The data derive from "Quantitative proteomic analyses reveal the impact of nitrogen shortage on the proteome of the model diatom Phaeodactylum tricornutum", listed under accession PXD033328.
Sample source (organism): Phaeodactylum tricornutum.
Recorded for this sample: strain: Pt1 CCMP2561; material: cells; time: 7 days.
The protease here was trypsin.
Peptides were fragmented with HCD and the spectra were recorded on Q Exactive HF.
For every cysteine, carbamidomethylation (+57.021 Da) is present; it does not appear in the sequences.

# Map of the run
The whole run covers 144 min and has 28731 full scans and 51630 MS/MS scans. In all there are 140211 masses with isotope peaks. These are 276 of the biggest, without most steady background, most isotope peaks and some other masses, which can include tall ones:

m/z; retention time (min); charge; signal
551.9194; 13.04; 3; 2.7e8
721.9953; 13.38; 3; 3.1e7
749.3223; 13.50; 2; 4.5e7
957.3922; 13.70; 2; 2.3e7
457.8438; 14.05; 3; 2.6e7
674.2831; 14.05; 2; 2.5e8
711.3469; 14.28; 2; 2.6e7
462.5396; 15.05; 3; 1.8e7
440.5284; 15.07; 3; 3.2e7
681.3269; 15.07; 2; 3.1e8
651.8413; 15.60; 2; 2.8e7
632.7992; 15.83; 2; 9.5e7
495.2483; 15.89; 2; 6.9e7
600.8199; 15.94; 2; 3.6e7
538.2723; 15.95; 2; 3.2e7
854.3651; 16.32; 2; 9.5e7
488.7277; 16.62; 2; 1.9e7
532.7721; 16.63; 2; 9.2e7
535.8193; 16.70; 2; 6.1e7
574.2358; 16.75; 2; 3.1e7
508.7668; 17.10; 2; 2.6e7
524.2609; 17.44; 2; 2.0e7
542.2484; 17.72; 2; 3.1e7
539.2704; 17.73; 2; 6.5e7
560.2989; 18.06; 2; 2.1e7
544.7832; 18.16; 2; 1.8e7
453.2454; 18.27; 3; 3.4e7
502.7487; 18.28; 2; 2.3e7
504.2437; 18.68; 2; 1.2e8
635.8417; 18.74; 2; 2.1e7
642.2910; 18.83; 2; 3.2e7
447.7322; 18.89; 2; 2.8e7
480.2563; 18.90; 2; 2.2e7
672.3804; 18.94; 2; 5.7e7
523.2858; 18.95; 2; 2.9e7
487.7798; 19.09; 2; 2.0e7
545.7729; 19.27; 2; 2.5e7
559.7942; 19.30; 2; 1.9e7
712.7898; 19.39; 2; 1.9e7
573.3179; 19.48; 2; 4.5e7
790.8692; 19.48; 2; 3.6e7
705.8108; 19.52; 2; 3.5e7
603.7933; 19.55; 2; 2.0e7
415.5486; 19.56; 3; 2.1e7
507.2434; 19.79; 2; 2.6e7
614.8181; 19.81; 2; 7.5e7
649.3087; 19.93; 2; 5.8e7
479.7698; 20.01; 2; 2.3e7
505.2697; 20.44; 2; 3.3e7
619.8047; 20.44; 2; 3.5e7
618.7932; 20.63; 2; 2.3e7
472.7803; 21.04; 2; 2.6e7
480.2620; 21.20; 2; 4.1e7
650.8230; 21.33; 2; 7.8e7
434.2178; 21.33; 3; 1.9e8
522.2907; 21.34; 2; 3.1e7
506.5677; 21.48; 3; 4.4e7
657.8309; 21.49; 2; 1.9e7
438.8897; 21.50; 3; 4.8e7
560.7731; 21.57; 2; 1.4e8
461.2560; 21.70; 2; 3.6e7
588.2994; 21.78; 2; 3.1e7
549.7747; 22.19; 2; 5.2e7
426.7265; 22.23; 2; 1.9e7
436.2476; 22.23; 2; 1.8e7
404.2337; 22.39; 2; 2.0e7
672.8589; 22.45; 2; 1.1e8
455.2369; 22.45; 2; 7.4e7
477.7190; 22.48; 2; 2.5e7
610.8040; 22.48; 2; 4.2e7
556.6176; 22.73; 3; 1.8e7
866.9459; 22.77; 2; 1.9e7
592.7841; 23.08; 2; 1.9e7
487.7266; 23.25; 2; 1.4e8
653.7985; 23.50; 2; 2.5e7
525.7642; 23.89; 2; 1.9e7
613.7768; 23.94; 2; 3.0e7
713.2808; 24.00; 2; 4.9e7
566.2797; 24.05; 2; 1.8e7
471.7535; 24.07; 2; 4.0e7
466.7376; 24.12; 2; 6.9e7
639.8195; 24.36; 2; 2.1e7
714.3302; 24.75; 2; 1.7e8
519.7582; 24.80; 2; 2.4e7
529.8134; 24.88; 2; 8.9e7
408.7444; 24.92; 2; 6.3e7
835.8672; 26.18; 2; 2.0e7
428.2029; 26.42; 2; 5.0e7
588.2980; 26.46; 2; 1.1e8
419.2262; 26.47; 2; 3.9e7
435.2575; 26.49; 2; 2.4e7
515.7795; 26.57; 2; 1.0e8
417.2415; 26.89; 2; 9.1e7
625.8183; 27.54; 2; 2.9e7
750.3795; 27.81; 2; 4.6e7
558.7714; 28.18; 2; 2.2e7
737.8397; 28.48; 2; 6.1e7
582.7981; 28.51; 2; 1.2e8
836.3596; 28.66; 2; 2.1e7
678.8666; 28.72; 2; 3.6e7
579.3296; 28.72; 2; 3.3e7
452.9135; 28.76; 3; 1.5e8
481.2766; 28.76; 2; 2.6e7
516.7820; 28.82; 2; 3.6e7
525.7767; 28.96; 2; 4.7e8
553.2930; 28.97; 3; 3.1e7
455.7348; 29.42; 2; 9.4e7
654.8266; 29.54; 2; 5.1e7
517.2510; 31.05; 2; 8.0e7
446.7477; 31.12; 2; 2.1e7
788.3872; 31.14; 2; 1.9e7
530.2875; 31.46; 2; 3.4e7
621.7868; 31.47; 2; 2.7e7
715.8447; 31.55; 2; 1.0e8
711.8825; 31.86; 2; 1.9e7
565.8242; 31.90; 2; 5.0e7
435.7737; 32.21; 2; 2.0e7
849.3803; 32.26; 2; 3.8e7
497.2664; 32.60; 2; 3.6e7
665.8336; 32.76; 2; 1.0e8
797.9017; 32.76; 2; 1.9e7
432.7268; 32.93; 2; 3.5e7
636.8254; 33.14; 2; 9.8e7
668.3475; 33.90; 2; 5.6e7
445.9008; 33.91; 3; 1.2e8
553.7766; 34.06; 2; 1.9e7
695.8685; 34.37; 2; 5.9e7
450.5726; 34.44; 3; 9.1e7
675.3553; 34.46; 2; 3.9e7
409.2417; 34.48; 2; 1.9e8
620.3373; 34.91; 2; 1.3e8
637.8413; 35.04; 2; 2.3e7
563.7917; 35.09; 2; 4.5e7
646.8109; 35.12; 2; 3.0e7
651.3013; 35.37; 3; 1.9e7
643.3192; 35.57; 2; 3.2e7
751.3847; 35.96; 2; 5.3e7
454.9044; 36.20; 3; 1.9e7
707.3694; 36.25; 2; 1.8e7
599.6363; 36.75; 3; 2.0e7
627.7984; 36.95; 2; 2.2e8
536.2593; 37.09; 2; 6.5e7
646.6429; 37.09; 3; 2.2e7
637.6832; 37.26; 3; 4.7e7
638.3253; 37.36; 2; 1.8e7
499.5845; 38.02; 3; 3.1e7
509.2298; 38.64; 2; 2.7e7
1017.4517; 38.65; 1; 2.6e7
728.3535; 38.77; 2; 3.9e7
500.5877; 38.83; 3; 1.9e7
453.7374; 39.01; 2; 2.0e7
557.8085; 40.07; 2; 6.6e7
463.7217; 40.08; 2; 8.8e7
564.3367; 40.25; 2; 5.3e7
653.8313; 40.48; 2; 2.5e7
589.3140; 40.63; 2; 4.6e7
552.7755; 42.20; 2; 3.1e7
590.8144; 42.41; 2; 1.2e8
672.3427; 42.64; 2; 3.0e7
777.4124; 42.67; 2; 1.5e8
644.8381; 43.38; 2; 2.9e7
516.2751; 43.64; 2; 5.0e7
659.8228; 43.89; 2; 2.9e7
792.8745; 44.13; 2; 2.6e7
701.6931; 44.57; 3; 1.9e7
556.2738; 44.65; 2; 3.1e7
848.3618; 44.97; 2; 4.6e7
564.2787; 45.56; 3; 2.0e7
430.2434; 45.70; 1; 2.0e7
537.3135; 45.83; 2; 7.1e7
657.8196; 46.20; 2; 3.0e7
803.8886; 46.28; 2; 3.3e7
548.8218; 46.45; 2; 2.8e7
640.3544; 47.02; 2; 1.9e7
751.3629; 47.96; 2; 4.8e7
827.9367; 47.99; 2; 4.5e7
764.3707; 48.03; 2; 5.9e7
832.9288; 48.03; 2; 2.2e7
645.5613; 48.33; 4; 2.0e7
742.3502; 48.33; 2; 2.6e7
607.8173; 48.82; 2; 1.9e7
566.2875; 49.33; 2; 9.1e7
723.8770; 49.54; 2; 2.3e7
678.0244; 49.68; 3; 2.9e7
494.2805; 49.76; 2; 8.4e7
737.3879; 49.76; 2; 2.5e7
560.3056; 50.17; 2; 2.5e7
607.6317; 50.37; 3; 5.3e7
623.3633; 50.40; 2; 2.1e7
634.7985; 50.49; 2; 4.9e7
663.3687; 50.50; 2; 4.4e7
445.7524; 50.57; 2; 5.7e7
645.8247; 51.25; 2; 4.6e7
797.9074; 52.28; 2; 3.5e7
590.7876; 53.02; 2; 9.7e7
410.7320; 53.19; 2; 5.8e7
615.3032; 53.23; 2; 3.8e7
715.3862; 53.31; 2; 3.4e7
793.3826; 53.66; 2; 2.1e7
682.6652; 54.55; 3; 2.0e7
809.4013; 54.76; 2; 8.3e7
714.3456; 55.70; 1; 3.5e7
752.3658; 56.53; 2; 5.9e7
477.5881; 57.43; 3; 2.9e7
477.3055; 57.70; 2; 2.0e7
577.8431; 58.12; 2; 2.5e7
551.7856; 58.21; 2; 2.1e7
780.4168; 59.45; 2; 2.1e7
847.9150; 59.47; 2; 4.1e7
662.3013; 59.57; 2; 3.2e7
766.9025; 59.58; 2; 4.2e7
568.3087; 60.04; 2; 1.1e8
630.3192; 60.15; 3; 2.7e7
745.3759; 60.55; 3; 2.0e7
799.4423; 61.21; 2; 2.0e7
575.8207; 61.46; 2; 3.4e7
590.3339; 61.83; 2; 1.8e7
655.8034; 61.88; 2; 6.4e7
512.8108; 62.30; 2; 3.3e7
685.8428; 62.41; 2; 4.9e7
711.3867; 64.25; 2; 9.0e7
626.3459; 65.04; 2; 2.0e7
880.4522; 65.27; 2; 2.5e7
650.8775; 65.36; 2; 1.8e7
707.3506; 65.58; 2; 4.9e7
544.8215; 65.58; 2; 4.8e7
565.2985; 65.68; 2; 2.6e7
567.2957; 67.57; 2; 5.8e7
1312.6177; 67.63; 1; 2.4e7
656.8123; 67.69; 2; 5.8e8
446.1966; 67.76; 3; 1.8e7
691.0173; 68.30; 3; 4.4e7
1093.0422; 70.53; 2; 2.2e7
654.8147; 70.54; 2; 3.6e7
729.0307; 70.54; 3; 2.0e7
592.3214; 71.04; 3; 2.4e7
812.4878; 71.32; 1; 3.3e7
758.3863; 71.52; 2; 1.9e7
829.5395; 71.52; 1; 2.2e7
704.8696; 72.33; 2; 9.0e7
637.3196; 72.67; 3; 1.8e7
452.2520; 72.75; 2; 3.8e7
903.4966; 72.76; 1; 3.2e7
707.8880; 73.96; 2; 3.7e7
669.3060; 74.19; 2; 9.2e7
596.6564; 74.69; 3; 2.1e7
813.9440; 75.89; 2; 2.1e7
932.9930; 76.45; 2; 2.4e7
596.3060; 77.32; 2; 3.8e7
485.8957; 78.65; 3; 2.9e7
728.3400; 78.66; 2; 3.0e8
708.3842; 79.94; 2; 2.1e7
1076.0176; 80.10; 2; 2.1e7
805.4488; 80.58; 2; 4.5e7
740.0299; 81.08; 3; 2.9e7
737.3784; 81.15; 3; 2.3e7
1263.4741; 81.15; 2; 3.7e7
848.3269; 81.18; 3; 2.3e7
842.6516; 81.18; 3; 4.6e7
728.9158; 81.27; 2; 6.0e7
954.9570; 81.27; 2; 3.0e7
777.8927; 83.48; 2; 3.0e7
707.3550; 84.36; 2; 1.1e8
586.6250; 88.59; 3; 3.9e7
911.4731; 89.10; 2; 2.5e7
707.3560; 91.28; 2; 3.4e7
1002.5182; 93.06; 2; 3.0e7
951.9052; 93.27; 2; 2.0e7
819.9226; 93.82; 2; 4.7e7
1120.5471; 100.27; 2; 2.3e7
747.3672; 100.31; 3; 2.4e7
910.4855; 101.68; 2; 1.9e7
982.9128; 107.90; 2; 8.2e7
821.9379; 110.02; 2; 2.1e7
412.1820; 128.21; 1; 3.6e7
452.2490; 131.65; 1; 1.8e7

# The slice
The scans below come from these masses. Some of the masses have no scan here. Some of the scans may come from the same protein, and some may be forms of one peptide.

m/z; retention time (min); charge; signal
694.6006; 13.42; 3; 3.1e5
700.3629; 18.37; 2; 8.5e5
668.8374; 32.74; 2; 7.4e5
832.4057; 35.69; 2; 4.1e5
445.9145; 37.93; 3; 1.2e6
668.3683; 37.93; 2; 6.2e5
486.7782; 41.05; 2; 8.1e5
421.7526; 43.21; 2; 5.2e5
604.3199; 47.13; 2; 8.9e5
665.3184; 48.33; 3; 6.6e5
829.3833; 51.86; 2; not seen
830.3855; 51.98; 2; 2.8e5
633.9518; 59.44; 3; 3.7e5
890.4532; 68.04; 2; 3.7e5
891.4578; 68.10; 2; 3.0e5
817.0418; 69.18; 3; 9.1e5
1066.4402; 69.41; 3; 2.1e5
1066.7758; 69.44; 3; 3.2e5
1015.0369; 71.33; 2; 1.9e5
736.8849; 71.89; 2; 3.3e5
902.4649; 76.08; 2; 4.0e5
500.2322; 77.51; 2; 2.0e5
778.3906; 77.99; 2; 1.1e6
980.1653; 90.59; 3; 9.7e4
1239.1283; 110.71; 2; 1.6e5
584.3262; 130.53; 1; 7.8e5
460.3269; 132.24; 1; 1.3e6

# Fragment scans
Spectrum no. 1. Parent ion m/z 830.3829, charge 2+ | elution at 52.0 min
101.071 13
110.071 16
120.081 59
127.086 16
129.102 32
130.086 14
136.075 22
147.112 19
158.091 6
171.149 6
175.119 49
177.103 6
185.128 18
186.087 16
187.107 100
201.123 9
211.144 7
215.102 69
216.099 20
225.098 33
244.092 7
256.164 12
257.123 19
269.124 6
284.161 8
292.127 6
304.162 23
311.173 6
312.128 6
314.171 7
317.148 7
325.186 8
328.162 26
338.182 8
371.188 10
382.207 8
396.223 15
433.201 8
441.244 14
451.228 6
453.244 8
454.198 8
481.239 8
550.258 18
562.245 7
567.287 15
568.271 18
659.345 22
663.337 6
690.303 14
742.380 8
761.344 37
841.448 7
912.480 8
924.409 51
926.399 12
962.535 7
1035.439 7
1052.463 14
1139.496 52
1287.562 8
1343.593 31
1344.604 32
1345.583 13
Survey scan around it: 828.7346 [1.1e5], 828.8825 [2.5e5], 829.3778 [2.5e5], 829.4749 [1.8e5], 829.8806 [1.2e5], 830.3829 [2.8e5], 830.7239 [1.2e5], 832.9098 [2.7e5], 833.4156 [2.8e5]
Shortlist:
1. DVVGFSQYAQEEER at M+3, confident
Source protein: Carboxyvinyl-carboxyphosphonate phosphorylmutase (PTTT1_LOCUS26443, A0A8J9X4L9)
Marked peaks: 175.12 y1 +R, 304.16 y2 +E, 433.20 y3 +E, 562.25 y4 +E, 690.30 y5 +Q, 761.34 y6 +A, 924.41 y7 +Y, 1052.46 y8 +Q, 1139.50 y9 +S, 1343.59 y11 +GF, 215.10 b2 +DV, 314.17 b3 +V, 371.19 b4 +G, 158.09 y1-NH3, 454.20 y7-NH3^2, 1035.44 y8-NH3, 187.11 a2, 216.10 SQ internal, 256.16 VVG internal, 292.13 QY internal, 101.07 Imm-Q, 120.08 Imm-F, 136.08 Imm-Y, 1344.60 y11+i

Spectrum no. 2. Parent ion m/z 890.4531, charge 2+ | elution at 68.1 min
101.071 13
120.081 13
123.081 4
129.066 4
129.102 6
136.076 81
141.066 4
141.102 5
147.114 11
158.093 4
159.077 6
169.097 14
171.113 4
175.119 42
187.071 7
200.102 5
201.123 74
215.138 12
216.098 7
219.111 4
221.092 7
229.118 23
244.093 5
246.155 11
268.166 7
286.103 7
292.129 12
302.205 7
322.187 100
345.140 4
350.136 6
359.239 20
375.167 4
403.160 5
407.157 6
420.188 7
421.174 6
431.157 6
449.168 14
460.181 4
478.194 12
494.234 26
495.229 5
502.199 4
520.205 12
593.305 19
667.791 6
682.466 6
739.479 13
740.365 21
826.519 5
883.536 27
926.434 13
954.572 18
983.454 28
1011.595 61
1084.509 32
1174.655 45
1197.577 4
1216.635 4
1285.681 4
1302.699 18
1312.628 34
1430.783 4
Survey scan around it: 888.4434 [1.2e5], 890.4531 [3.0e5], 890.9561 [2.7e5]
Shortlist:
1. DAYGAQYGAGSGPLILAR, confident
Source protein: Carboxyvinyl-carboxyphosphonate phosphorylmutase (PTTT1_LOCUS26443, A0A8J9X4L9)
Marked peaks: 175.12 y1 +R, 246.16 y2 +A, 359.24 y3 +L, 682.47 y6 +PLI, 739.48 y7 +G, 826.52 y8 +S, 883.54 y9 +G, 954.57 y10 +A, 1011.60 y11 +G, 1174.66 y12 +Y, 1302.70 y13 +Q, 1430.78 y15 +GA, 187.07 b2 +DA, 350.14 b3 +Y, 407.16 b4 +G, 478.19 b5 +A, 158.09 y1-NH3, 1285.68 y13-NH3, 460.18 b5-H2O, 159.08 a2, 216.10 AGS internal, 268.17 GPL internal, 292.13 AYG internal, 420.19 YGAQ internal, 101.07 Imm-Q, 136.08 Imm-Y

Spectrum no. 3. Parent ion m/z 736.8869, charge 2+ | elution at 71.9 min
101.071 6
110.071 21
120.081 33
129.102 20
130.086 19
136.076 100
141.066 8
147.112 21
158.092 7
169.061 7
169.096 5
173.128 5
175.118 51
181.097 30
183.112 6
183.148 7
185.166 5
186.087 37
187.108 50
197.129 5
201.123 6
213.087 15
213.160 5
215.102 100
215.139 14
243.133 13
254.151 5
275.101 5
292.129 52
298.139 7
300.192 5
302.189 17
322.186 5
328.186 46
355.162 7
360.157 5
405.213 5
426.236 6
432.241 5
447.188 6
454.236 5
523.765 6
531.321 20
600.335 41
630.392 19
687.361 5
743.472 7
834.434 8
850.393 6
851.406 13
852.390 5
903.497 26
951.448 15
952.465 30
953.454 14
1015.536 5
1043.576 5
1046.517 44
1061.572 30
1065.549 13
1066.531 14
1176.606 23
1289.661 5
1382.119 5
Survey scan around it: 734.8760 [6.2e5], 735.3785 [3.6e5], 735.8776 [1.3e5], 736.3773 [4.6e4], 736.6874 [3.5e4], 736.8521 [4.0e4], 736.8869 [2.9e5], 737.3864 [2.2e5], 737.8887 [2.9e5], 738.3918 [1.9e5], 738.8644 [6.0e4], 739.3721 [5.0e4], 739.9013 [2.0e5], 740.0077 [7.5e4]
Shortlist:
1. DVIVPDFSPAEGVK, confident
Source protein: E1 ubiquitin-activating enzyme (hUba1, B7G3Z1)
Marked peaks: 147.11 y1 +K, 432.24 y4 +EGV, 600.34 y6 +PA, 687.36 y7 +S, 834.43 y8 +F, 1046.52 y10 +PD, 523.77 y10^2, 215.10 b2 +DV, 328.19 b3 +I, 129.10 y1-H2O, 130.09 y1-NH3, 952.47 b9-H2O, 187.11 a2, 300.19 a3, 298.14 PAE internal, 355.16 PAEG internal, 360.16 PDF internal, 447.19 PDFS internal, 120.08 Imm-F

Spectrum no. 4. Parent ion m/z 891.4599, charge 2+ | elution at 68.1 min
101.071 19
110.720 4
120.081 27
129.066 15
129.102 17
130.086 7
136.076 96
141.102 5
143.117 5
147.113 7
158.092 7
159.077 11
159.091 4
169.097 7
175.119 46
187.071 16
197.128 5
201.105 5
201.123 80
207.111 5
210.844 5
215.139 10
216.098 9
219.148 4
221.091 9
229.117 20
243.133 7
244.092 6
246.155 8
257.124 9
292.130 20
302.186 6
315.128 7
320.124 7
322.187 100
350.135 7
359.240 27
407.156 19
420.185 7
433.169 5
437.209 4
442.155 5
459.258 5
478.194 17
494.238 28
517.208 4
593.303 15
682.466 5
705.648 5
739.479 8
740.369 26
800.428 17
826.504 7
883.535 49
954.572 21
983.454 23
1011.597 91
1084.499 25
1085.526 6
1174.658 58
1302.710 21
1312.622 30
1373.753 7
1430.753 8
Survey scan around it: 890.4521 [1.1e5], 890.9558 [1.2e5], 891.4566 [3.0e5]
Shortlist:
1. DAYGAQYGAGSGPLILAR at M+2, confident
Source protein: Carboxyvinyl-carboxyphosphonate phosphorylmutase (PTTT1_LOCUS26443, A0A8J9X4L9)
Marked peaks: 175.12 y1 +R, 246.16 y2 +A, 359.24 y3 +L, 682.47 y6 +PLI, 739.48 y7 +G, 826.50 y8 +S, 883.54 y9 +G, 954.57 y10 +A, 1011.60 y11 +G, 1174.66 y12 +Y, 1302.71 y13 +Q, 1373.75 y14 +A, 187.07 b2 +DA, 350.14 b3 +Y, 407.16 b4 +G, 478.19 b5 +A, 158.09 y1-NH3, 159.08 a2, 129.07 GA internal, 216.10 AGS internal, 221.09 YG internal, 257.12 GAQ internal, 292.13 QY internal, 420.19 YGAQ internal, 101.07 Imm-Q, 136.08 Imm-Y

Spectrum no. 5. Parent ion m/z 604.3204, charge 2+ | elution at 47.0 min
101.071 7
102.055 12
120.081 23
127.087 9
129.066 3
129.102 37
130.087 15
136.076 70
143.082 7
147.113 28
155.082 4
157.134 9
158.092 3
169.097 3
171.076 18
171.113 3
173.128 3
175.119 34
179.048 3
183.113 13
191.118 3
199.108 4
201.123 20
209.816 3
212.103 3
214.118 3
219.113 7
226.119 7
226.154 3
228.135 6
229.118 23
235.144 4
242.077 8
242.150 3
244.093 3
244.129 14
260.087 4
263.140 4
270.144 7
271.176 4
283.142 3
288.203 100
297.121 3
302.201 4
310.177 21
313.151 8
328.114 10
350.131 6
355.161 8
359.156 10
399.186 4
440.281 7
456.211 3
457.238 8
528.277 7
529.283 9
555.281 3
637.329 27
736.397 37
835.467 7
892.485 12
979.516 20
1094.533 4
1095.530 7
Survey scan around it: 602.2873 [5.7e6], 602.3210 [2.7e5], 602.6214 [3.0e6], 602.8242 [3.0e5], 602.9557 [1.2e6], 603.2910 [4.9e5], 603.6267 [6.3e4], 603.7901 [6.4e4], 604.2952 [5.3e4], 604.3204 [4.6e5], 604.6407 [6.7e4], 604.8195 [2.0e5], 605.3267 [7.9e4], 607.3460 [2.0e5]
Shortlist:
1. LDSGVVYADIR, confident
Source protein: peptidylprolyl isomerase (PTTT1_LOCUS1985, A0A8J9RY31)
Marked peaks: 175.12 y1 +R, 288.20 y2 +I, 637.33 y5 +YAD, 736.40 y6 +V, 835.47 y7 +V, 892.49 y8 +G, 979.52 y9 +S, 1094.53 y10 +D, 229.12 b2 +LD, 158.09 y1-NH3, 271.18 y2-NH3, 457.24 y4-NH3, 355.16 b4-H2O, 201.12 a2, 226.12 SGV-H2O internal, 235.14 VY-CO internal, 242.08 DSG-H2O internal, 244.13 SGV internal, 260.09 DSG internal, 263.14 VY internal, 350.13 YAD internal, 359.16 DSGV internal, 136.08 Imm-Y

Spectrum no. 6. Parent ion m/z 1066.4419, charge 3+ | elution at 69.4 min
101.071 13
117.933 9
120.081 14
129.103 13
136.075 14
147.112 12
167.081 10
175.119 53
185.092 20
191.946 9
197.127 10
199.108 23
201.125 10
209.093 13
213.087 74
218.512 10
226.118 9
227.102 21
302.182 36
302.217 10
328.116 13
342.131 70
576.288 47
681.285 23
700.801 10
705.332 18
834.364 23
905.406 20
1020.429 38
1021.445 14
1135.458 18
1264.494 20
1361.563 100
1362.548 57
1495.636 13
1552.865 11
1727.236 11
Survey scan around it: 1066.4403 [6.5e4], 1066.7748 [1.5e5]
Shortlist:
1. NKEEFFNENDLDPDEPEDDAEESWQR, probable
Source protein: Uncharacterized protein (PHATRDRAFT_48533, B7G7K9)
Marked peaks: 175.12 y1 +R, 576.29 y4 +SWQ, 705.33 y5 +E, 834.36 y6 +E, 905.41 y7 +A, 1020.43 y8 +D, 1135.46 y9 +D, 1264.49 y10 +E, 1361.56 y11 +P, 681.29 y11^2, 1495.64 b12, 226.12 b2-NH3, 1021.45 b8-NH3, 185.09 DP-CO internal, 199.11 EP-CO internal, 209.09 EP-H2O internal, 213.09 DP internal, 227.10 EP internal, 328.12 DPD internal, 342.13 PDE internal, 101.07 Imm-Q, 120.08 Imm-F

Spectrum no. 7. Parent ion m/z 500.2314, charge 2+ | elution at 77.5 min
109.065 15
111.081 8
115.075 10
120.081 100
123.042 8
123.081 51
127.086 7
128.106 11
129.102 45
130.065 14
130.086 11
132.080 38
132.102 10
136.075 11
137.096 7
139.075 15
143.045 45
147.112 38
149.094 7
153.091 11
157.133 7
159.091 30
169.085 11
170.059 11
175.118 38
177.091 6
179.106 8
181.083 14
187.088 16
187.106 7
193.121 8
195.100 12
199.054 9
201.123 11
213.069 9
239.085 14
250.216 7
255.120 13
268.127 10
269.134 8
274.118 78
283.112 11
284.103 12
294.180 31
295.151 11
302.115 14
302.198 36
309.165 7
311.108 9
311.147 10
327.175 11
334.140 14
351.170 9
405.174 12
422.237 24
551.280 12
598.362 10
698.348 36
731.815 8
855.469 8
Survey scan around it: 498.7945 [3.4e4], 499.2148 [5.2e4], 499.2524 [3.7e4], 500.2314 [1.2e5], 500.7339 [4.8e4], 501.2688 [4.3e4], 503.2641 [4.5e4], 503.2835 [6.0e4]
Shortlist:
1. DWFEGAFK, confident
Source protein: E1 ubiquitin-activating enzyme (hUba1, B7G3Z1)
Marked peaks: 147.11 y1 +K, 294.18 y2 +F, 422.24 y4 +GA, 551.28 y5 +E, 698.35 y6 +F, 302.12 b2 +DW, 129.10 y1-H2O, 130.09 y1-NH3, 284.10 b2-H2O, 274.12 a2, 334.14 FEG internal, 405.17 FEGA internal, 120.08 Imm-F, 159.09 Imm-W

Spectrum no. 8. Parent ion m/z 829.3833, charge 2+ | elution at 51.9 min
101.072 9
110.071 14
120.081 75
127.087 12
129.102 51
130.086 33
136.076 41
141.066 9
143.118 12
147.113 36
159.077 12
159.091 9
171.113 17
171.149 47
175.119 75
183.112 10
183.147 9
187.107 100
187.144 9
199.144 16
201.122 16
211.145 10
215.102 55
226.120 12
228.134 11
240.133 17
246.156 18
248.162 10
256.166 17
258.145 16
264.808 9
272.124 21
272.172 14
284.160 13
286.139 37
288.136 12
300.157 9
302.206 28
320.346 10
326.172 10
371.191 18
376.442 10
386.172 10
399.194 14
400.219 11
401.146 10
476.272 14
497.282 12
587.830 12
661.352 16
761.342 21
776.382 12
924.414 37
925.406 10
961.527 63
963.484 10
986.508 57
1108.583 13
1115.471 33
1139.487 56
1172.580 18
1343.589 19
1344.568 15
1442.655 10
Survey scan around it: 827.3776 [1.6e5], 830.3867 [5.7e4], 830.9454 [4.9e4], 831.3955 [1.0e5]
Shortlist:
1. DVVGFSQYAQEEER at M+1, confident
Source protein: Carboxyvinyl-carboxyphosphonate phosphorylmutase (PTTT1_LOCUS26443, A0A8J9X4L9)
Marked peaks: 175.12 y1 +R, 761.34 y6, 924.41 y7 +Y, 1139.49 y9 +SQ, 1343.59 y11 +GF, 1442.66 y12 +V, 215.10 b2 +DV, 371.19 b4 +VG, 187.11 a2, 256.17 VVG internal, 101.07 Imm-Q, 120.08 Imm-F, 136.08 Imm-Y

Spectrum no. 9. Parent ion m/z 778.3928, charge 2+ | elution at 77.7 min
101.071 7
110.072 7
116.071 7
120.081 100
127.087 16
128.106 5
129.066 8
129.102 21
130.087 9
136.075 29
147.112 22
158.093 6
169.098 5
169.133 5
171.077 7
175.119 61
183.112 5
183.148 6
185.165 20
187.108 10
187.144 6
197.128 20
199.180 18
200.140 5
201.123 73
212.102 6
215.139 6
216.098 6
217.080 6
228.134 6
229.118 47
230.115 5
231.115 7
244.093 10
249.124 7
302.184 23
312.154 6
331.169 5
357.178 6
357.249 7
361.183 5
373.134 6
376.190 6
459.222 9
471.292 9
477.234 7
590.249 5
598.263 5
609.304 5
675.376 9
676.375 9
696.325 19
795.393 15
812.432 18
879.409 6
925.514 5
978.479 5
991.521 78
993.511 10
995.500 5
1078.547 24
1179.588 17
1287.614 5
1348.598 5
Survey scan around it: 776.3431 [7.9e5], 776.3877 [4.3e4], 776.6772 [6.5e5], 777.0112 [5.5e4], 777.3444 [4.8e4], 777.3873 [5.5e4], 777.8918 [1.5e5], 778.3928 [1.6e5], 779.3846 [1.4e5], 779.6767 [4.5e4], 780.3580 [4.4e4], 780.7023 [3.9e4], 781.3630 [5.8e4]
Shortlist:
1. DLFTSPVVSAAYER at M+1, confident
Source protein: Methyltransferase type 11 domain-containing protein (PTTT1_LOCUS7345, A0A8J9SPL4)
Marked peaks: 175.12 y1 +R, 609.30 y5, 696.33 y6 +S, 795.39 y7 +V, 991.52 y9 +PV, 1078.55 y10 +S, 1179.59 y11 +T, 229.12 b2 +DL, 376.19 b3 +F, 477.23 b4 +T, 158.09 y1-NH3, 459.22 b4-H2O, 201.12 a2, 169.10 VS-H2O internal, 169.13 PV-CO internal, 187.11 VS internal, 197.13 PV internal, 212.10 SAA-H2O internal, 230.12 SAA internal, 249.12 FT internal, 120.08 Imm-F, 136.08 Imm-Y

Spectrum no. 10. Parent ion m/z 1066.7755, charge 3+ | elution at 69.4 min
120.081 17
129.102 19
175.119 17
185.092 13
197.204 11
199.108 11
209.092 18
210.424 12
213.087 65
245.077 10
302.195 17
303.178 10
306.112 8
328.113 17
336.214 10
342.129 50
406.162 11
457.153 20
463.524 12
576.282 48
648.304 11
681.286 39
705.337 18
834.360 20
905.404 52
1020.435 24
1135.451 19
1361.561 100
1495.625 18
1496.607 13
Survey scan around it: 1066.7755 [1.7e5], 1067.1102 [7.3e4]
Shortlist:
1. NKEEFFNENDLDPDEPEDDAEESWQR at M+1, probable
Source protein: Uncharacterized protein (PHATRDRAFT_48533, B7G7K9)
Marked peaks: 175.12 y1 +R, 303.18 y2 +Q, 576.28 y4 +SW, 705.34 y5 +E, 834.36 y6 +E, 905.40 y7 +A, 1020.44 y8 +D, 1135.45 y9 +D, 1361.56 y11 +PE, 681.29 y11^2, 648.30 b5, 1495.63 b12, 185.09 DP-CO internal, 213.09 DP internal, 245.08 DE internal, 328.11 DPD internal, 342.13 PDE internal, 406.16 EEF internal, 457.15 DPDE internal, 120.08 Imm-F

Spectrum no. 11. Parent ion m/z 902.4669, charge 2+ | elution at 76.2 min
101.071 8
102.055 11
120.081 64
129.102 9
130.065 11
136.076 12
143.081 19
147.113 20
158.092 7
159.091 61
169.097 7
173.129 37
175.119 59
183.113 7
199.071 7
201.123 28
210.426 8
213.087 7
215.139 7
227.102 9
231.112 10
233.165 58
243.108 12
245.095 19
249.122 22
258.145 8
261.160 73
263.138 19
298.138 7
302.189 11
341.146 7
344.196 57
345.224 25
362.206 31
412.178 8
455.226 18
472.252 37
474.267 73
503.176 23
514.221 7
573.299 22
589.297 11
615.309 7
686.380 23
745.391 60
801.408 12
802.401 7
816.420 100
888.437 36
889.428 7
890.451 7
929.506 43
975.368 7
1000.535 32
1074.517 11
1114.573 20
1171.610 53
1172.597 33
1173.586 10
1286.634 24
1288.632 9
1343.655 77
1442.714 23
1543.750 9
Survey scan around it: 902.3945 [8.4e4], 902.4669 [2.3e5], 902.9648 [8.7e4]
Shortlist:
1. IFTVGDGNAIAGVDEGLR, confident
Source protein: peptidylprolyl isomerase (PTTT1_LOCUS1985, A0A8J9RY31)
Marked peaks: 175.12 y1 +R, 345.22 y3 +GL, 474.27 y4 +E, 589.30 y5 +D, 745.39 y7 +GV, 816.42 y8 +A, 929.51 y9 +I, 1000.54 y10 +A, 1114.57 y11 +N, 1171.61 y12 +G, 1286.63 y13 +D, 1343.66 y14 +G, 1442.71 y15 +V, 1543.75 y16 +T, 261.16 b2 +IF, 362.21 b3 +T, 158.09 y1-NH3, 344.20 b3-H2O, 615.31 b6-H2O, 233.17 a2, 173.13 TV-CO internal, 183.11 TV-H2O internal, 201.12 TV internal, 231.11 FT-H2O internal, 243.11 GNA internal, 249.12 FT internal, 258.15 TVG internal, 102.06 Imm-E, 120.08 Imm-F

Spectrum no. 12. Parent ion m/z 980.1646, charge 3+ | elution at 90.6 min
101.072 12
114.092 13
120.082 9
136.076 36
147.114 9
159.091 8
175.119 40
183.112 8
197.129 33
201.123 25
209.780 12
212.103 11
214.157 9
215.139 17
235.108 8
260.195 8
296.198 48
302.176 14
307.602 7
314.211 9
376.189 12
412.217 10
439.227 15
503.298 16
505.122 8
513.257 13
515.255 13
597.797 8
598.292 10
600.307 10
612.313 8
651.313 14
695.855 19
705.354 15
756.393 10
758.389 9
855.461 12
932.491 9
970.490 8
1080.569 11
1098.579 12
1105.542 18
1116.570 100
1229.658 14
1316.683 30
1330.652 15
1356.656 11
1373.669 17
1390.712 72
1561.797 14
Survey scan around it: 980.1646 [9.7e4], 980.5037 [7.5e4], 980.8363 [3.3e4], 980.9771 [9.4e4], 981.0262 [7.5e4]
Shortlist:
1. LTVLSDEQSEYIGIPVNGPFKPDTYR, probable
Source protein: Adenosylhomocysteinase (PHATRDRAFT_18319, B7FT14)
Marked peaks: 175.12 y1 +R, 439.23 y3 +TY, 651.31 y5 +PD, 1080.57 y9, 597.80 y10^2 +N, 1390.71 y12 +PV, 695.86 y12^2, 215.14 b2 +LT, 314.21 b3 +V, 758.39 b7, 1373.67 y12-NH3, 197.13 b2-H2O, 296.20 b3-H2O, 183.11 TV-H2O internal, 201.12 TV internal, 612.31 PVNGPF internal, 101.07 Imm-Q, 120.08 Imm-F, 136.08 Imm-Y

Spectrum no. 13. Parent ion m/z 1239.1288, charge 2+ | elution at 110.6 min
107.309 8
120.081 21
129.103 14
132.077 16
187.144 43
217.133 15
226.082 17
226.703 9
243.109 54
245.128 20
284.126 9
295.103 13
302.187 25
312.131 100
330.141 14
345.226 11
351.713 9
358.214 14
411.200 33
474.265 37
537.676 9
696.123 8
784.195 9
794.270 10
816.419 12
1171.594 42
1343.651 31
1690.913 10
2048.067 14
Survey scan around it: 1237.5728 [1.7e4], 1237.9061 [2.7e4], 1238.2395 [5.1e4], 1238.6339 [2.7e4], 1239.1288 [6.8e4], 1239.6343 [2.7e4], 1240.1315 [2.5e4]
Shortlist:
1. NQSVPFIFTVGDGNAIAGVDEGLR at M+1, probable
Source protein: peptidylprolyl isomerase (PTTT1_LOCUS1985, A0A8J9RY31)
Marked peaks: 345.23 y3 +GLR, 474.27 y4 +E, 816.42 y8, 1171.59 y12, 1343.65 y14 +GD, 2048.07 y20, 243.11 b2 +NQ, 330.14 b3 +S, 226.08 b2-NH3, 312.13 b3-H2O, 411.20 b4-H2O, 217.13 PF-CO internal, 245.13 PF internal, 358.21 PFI internal, 120.08 Imm-F

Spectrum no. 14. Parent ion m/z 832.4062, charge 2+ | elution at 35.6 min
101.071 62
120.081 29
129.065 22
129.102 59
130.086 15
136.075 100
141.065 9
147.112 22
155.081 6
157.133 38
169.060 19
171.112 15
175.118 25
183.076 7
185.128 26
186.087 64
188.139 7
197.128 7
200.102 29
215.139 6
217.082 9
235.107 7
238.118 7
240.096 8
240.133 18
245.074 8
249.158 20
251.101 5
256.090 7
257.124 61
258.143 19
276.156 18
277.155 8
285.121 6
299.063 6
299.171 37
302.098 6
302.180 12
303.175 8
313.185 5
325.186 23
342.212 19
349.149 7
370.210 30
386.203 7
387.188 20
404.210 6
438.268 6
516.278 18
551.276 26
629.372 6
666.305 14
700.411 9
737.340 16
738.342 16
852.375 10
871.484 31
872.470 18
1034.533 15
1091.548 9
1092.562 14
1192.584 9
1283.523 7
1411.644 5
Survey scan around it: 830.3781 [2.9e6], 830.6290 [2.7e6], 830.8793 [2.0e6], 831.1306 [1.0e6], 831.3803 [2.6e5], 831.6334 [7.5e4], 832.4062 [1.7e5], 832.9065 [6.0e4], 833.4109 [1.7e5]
Shortlist:
1. IADGDTGYGNALNVQR, confident
Source protein: Carboxyvinyl-carboxyphosphonate phosphorylmutase (PTTT1_LOCUS26443, A0A8J9X4L9)
Marked peaks: 175.12 y1 +R, 303.18 y2 +Q, 629.37 y5 +LNV, 700.41 y6 +A, 871.48 y8 +GN, 1034.53 y9 +Y, 1091.55 y10 +G, 1192.58 y11 +T, 185.13 b2 +IA, 157.13 a2, 299.17 NAL internal, 101.07 Imm-Q, 136.08 Imm-Y

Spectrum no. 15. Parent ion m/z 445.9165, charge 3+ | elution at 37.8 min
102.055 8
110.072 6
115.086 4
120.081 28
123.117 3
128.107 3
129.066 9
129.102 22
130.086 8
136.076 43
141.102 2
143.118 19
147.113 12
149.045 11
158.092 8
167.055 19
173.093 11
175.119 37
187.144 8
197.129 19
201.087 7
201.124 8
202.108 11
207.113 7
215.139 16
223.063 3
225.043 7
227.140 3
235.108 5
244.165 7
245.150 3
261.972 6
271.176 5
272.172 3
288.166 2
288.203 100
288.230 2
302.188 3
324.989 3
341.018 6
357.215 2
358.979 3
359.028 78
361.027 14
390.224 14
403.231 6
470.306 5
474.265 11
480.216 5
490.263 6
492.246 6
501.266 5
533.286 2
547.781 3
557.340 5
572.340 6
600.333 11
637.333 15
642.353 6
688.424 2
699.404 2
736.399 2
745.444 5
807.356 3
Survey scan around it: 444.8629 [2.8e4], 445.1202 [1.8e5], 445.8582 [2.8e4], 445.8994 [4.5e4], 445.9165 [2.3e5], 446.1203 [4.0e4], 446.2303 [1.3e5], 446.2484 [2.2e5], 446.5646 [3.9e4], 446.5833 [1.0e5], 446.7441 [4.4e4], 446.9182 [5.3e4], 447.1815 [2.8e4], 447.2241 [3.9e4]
Relative to scan 5, this peptide measures about 128.10 Da heavier. Recurring here: scan 5's y1, y2, y5 and y6. Shifted by that mass: scan 5's b2 to 357.22 (b3 here).
Shortlist:
1. KLDSGVVYADIR, probable
Source protein: peptidylprolyl isomerase (PTTT1_LOCUS1985, A0A8J9RY31)
Marked peaks: 175.12 y1 +R, 288.20 y2 +I, 403.23 y3 +D, 474.27 y4 +A, 637.33 y5 +Y, 736.40 y6 +V, 490.26 y9^2 +SGV, 547.78 y10^2 +D, 357.22 b3 +KLD, 501.27 b5 +SG, 600.33 b6 +V, 699.40 b7 +V, 158.09 y1-NH3, 271.18 y2-NH3, 572.34 a6, 136.08 Imm-Y

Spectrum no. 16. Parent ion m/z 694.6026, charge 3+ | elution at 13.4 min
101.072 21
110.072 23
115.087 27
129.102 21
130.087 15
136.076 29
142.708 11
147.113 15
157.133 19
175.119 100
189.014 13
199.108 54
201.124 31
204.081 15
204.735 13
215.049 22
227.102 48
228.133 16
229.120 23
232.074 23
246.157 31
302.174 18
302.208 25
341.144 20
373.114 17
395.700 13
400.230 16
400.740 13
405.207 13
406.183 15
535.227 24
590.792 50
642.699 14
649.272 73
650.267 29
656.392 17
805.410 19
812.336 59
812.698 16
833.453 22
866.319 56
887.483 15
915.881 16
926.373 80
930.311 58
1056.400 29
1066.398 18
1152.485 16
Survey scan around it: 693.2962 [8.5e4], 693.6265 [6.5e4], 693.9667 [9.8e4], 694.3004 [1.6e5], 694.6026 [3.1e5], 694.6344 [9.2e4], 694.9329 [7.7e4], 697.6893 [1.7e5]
Shortlist:
1. AGM(+15.99)GHCQGDPENYNCEAR, probable
Source protein: Glycerol-3-phosphate dehydrogenase (PHATRDRAFT_38067, B7G4V0)
Marked peaks: 175.12 y1 +R, 246.16 y2 +A, 535.23 y4 +CE, 649.27 y5 +N, 812.34 y6 +Y, 926.37 y7 +N, 1152.49 y9 +PE, 930.31 b9, 866.32 y14-H2O^2, 406.18 b5-CH4SO, 101.07 a2, 199.11 PE-CO internal, 227.10 PE internal, 341.14 PEN internal, 110.07 Imm-H, 136.08 Imm-Y

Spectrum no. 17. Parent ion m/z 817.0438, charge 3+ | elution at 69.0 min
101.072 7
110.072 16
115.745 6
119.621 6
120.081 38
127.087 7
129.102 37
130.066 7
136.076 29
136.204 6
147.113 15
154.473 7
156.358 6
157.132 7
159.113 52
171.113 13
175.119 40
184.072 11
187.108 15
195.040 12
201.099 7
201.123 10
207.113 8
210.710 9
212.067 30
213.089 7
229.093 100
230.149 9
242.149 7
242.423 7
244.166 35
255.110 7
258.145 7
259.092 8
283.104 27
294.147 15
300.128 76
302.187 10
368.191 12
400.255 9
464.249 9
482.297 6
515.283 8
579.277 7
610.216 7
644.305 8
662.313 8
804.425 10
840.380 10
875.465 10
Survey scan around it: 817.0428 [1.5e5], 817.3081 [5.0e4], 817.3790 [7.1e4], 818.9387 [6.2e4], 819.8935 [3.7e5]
Shortlist:
1. NNAIVGNIGHFDNEIDM(+15.99)DGLM(+15.99)K, probable
Source protein: Adenosylhomocysteinase (PHATRDRAFT_18319, B7FT14)
Marked peaks: 147.11 y1 +K, 294.15 y2 +M(+15.99), 464.25 y4 +GL, 579.28 y5 +D, 229.09 b2 +NN, 300.13 b3 +A, 129.10 y1-H2O, 230.15 y2-CH4SO, 400.26 y4-CH4SO, 515.28 y5-CH4SO, 662.31 y6-CH4SO, 212.07 b2-NH3, 283.10 b3-NH3, 201.10 a2, 171.11 IG internal, 110.07 Imm-H, 120.08 Imm-F

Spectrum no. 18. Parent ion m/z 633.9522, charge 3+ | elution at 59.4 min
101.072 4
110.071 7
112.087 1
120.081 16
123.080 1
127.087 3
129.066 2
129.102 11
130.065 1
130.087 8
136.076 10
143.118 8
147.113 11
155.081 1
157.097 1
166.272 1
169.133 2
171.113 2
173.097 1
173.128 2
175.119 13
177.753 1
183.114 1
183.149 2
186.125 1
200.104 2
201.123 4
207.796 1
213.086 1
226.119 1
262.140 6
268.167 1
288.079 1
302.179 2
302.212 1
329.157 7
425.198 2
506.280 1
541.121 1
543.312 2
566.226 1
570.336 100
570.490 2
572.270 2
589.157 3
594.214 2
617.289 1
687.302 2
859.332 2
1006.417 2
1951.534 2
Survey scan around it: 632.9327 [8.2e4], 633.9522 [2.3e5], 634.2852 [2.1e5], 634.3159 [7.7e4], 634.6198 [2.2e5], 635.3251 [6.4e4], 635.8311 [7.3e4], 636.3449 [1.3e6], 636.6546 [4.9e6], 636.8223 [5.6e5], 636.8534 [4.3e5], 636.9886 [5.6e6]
Shortlist:
1. VAQDTEHLFGDDFYDK, confident
Source protein: E1 ubiquitin-activating enzyme (hUba1, B7G3Z1)
Marked peaks: 147.11 y1 +K, 262.14 y2 +D, 425.20 y3 +Y, 572.27 y4 +F, 687.30 y5 +D, 859.33 y7 +GD, 1006.42 y8 +F, 171.11 b2 +VA, 129.10 y1-H2O, 130.09 y1-NH3, 143.12 a2, 101.07 Imm-Q, 110.07 Imm-H, 120.08 Imm-F, 136.08 Imm-Y

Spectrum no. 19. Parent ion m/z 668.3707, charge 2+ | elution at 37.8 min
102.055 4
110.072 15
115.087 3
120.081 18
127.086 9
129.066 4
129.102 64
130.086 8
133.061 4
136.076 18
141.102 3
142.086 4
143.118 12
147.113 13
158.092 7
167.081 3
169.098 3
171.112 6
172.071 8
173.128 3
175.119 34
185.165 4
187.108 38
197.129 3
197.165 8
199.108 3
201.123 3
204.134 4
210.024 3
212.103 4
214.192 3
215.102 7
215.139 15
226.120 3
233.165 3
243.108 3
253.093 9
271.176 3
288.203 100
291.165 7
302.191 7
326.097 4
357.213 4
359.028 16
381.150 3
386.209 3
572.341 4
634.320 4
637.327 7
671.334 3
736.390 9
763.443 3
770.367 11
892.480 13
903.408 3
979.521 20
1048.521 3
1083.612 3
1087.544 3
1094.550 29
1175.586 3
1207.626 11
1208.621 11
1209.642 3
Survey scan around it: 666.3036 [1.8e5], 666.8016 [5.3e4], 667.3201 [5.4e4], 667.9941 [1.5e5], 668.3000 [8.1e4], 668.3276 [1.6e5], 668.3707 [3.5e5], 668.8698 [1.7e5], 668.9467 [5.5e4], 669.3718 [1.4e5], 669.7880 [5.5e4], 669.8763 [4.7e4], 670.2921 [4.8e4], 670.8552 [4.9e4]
Same neutral mass as scan 15, in a different charge state and at about the same time. The peaks in common include that scan's b3, y1, y2, y5 and y6.
Shortlist:
1. KLDSGVVYADIR, probable
Source protein: peptidylprolyl isomerase (PTTT1_LOCUS1985, A0A8J9RY31)
Marked peaks: 175.12 y1 +R, 288.20 y2 +I, 637.33 y5 +YAD, 736.39 y6 +V, 892.48 y8 +GV, 979.52 y9 +S, 1094.55 y10 +D, 1207.63 y11 +L, 357.21 b3 +KLD, 1048.52 b10, 158.09 y1-NH3, 271.18 y2-NH3, 386.21 y3-NH3, 214.19 a2, 136.08 Imm-Y, 1208.62 y11+i

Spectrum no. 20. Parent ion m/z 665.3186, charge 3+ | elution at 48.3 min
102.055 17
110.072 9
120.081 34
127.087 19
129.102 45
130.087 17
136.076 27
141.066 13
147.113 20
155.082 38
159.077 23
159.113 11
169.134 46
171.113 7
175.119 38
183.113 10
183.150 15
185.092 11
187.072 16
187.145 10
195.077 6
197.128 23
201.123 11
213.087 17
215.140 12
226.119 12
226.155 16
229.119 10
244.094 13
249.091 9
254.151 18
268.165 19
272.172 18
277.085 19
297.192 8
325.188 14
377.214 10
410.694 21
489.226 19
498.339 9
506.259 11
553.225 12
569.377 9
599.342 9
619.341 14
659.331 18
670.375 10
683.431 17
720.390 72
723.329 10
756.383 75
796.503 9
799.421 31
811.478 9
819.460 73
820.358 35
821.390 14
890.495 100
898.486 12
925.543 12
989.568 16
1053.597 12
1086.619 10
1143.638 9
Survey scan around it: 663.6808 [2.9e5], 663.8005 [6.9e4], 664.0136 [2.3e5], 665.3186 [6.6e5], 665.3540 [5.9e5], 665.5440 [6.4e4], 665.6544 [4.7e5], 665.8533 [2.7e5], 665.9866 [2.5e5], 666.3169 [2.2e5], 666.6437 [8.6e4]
Shortlist:
1. KDIELAEVEM(+15.99)PGLM(+15.99)ACR, probable
Source protein: Adenosylhomocysteinase (PHATRDRAFT_18319, B7FT14)
Marked peaks: 175.12 y1 +R, 553.23 y4 +M(+15.99)AC, 723.33 y6 +GL, 410.69 y7^2 +P, 599.34 b5, 670.38 b6 +A, 799.42 b7 +E, 898.49 b8 +V, 489.23 y4-CH4SO, 659.33 y6-CH4SO, 756.38 y7-CH4SO, 226.12 b2-H2O, 821.39 b15-H2O^2, 102.06 Imm-E

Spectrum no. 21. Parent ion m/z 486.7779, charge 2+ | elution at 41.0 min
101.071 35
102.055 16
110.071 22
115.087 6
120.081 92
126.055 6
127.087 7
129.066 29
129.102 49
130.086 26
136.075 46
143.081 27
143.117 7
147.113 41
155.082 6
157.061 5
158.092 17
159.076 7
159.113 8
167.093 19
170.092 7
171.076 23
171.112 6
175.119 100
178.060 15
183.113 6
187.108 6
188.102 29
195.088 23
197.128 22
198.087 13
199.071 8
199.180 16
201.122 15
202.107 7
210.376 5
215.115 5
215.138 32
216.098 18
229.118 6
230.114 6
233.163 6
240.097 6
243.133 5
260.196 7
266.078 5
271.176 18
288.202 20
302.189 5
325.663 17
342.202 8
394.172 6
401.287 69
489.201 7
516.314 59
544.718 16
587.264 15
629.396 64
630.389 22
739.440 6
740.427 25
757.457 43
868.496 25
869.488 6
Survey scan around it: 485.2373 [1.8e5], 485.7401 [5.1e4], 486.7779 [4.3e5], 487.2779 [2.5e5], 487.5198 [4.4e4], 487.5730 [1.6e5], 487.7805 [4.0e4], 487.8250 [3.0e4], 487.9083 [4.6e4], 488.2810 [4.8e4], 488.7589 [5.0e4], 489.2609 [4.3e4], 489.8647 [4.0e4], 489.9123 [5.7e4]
Shortlist:
1. NTQLDLIR, confident
Source protein: Methyltransferase type 11 domain-containing protein (PTTT1_LOCUS7345, A0A8J9SPL4)
Marked peaks: 175.12 y1 +R, 288.20 y2 +I, 401.29 y3 +L, 516.31 y4 +D, 629.40 y5 +L, 757.46 y6 +Q, 216.10 b2 +NT, 158.09 y1-NH3, 271.18 y2-NH3, 739.44 y6-H2O, 740.43 y6-NH3, 198.09 b2-H2O, 199.07 b2-NH3, 188.10 a2, 342.20 LDL internal, 101.07 Imm-Q

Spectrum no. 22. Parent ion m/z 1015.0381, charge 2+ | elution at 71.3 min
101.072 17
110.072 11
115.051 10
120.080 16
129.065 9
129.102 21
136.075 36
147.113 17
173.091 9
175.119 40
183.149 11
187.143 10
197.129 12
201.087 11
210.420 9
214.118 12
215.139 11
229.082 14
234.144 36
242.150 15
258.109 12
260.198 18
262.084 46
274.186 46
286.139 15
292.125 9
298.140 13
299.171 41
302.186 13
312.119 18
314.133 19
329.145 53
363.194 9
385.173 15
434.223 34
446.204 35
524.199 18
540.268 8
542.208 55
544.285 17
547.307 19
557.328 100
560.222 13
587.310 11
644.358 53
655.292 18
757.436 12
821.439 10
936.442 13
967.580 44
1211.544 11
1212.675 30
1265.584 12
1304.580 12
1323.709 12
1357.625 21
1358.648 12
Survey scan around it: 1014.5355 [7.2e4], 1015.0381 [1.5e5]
Shortlist:
1. LANM(+15.99)LEQGSTPILSPAELK at M+1, confident
Source protein: Carboxyvinyl-carboxyphosphonate phosphorylmutase (PTTT1_LOCUS26443, A0A8J9X4L9)
Marked peaks: 147.11 y1 +K, 260.20 y2 +L, 557.33 y5 +PAE, 644.36 y6 +S, 757.44 y7 +L, 967.58 y9 +PI, 1212.68 y12 +GST, 299.17 b3 +LAN, 446.20 b4 +M(+15.99), 129.10 y1-H2O, 1323.71 y13-NH3, 286.14 STP internal, 298.14 PAE internal, 385.17 SPAE internal, 101.07 Imm-Q

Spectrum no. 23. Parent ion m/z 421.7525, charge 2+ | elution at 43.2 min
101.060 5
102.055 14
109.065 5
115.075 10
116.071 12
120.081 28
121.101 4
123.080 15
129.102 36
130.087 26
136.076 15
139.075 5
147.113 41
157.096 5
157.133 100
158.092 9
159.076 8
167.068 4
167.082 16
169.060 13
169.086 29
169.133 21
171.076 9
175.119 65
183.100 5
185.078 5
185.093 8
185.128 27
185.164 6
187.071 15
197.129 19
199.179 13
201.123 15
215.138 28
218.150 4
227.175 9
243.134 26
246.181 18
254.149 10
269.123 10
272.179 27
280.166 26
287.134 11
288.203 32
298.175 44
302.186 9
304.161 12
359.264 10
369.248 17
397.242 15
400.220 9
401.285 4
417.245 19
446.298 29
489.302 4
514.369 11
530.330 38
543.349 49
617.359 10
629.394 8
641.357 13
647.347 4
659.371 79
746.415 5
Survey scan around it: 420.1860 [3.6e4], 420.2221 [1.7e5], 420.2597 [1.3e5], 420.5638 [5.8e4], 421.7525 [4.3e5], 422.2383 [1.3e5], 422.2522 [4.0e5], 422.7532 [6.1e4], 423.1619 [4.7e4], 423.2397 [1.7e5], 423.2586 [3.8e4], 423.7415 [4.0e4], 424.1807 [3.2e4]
Shortlist:
1. EGLPSLVK, confident
Source protein: Uncharacterized protein (PHATRDRAFT_48533, B7G7K9)
Marked peaks: 147.11 y1 +K, 246.18 y2 +V, 359.26 y3 +L, 446.30 y4 +S, 543.35 y5 +P, 272.18 y5^2, 187.07 b2 +EG, 129.10 y1-H2O, 130.09 y1-NH3, 215.14 y4-NH3^2, 169.06 b2-H2O, 102.06 a1, 159.08 a2, 280.17 LPS-H2O internal, 298.18 LPS internal, 397.24 PSLV internal

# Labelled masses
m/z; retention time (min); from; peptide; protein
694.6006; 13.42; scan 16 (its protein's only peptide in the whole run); AGM(+15.99)GHCQGDPENYNCEAR; Glycerol-3-phosphate dehydrogenase (B7G4V0) (rests on one peptide)
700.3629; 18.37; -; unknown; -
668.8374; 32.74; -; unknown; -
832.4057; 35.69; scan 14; IADGDTGYGNALNVQR; Carboxyvinyl-carboxyphosphonate phosphorylmutase (A0A8J9X4L9)
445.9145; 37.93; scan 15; KLDSGVVYADIR; peptidylprolyl isomerase (A0A8J9RY31)
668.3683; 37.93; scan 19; KLDSGVVYADIR; peptidylprolyl isomerase (A0A8J9RY31)
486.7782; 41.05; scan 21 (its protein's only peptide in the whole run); NTQLDLIR; Methyltransferase type 11 domain-containing protein (A0A8J9SPL4) (rests on one peptide)
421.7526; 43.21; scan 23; EGLPSLVK; Uncharacterized protein (B7G7K9)
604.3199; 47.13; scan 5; LDSGVVYADIR; peptidylprolyl isomerase (A0A8J9RY31)
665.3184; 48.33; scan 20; KDIELAEVEM(+15.99)PGLM(+15.99)ACR; Adenosylhomocysteinase (B7FT14)
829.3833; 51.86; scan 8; DVVGFSQYAQEEER at M+1; Carboxyvinyl-carboxyphosphonate phosphorylmutase (A0A8J9X4L9)
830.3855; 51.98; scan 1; DVVGFSQYAQEEER at M+3; Carboxyvinyl-carboxyphosphonate phosphorylmutase (A0A8J9X4L9)
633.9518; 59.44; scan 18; VAQDTEHLFGDDFYDK; hUba1
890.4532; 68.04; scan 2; DAYGAQYGAGSGPLILAR; Carboxyvinyl-carboxyphosphonate phosphorylmutase (A0A8J9X4L9)
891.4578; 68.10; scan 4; DAYGAQYGAGSGPLILAR at M+2; Carboxyvinyl-carboxyphosphonate phosphorylmutase (A0A8J9X4L9)
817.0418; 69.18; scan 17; NNAIVGNIGHFDNEIDM(+15.99)DGLM(+15.99)K; Adenosylhomocysteinase (B7FT14)
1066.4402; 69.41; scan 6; NKEEFFNENDLDPDEPEDDAEESWQR; Uncharacterized protein (B7G7K9)
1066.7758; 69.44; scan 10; NKEEFFNENDLDPDEPEDDAEESWQR at M+1; Uncharacterized protein (B7G7K9)
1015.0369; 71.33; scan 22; LANM(+15.99)LEQGSTPILSPAELK at M+1; Carboxyvinyl-carboxyphosphonate phosphorylmutase (A0A8J9X4L9)
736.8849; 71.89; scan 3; DVIVPDFSPAEGVK; hUba1
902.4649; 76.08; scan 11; IFTVGDGNAIAGVDEGLR; peptidylprolyl isomerase (A0A8J9RY31)
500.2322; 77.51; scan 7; DWFEGAFK; hUba1
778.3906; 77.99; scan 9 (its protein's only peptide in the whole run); DLFTSPVVSAAYER at M+1; Methyltransferase type 11 domain-containing protein (A0A8J9SPL4) (rests on one peptide)
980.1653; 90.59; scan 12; LTVLSDEQSEYIGIPVNGPFKPDTYR; Adenosylhomocysteinase (B7FT14)
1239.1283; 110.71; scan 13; NQSVPFIFTVGDGNAIAGVDEGLR at M+1; peptidylprolyl isomerase (A0A8J9RY31)
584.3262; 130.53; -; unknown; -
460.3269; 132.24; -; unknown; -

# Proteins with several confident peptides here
- Scans 1, 2, 4, 8, 14 and 22: 4 peptides of Carboxyvinyl-carboxyphosphonate phosphorylmutase (PTTT1_LOCUS26443, A0A8J9X4L9). These scans cover residues 135-150, 200-217, 267-285 and 331-344 of its 348 residues.
- Scans 3, 7 and 18: 3 peptides of E1 ubiquitin-activating enzyme (hUba1, B7G3Z1). These scans cover residues 534-549, 632-639 and 781-794 of its 1050 residues.
- Scans 5, 11, 13, 15 and 19: 4 peptides of peptidylprolyl isomerase (PTTT1_LOCUS1985, A0A8J9RY31). These scans cover residues 14-25 and 58-81 of its 113 residues.
- Scans 6, 10 and 23: 2 peptides of Uncharacterized protein (PHATRDRAFT_48533, B7G7K9). These scans cover residues 92-99 and 182-207 of its 254 residues.
- Scans 9 and 21: 2 peptides of Methyltransferase type 11 domain-containing protein (PTTT1_LOCUS7345, A0A8J9SPL4). These scans cover residues 189-202 and 290-297 of its 412 residues.
- Scans 12, 17 and 20: 3 peptides of Adenosylhomocysteinase (PHATRDRAFT_18319, B7FT14). These scans cover residues 19-35, 339-360 and 455-480 of its 481 residues.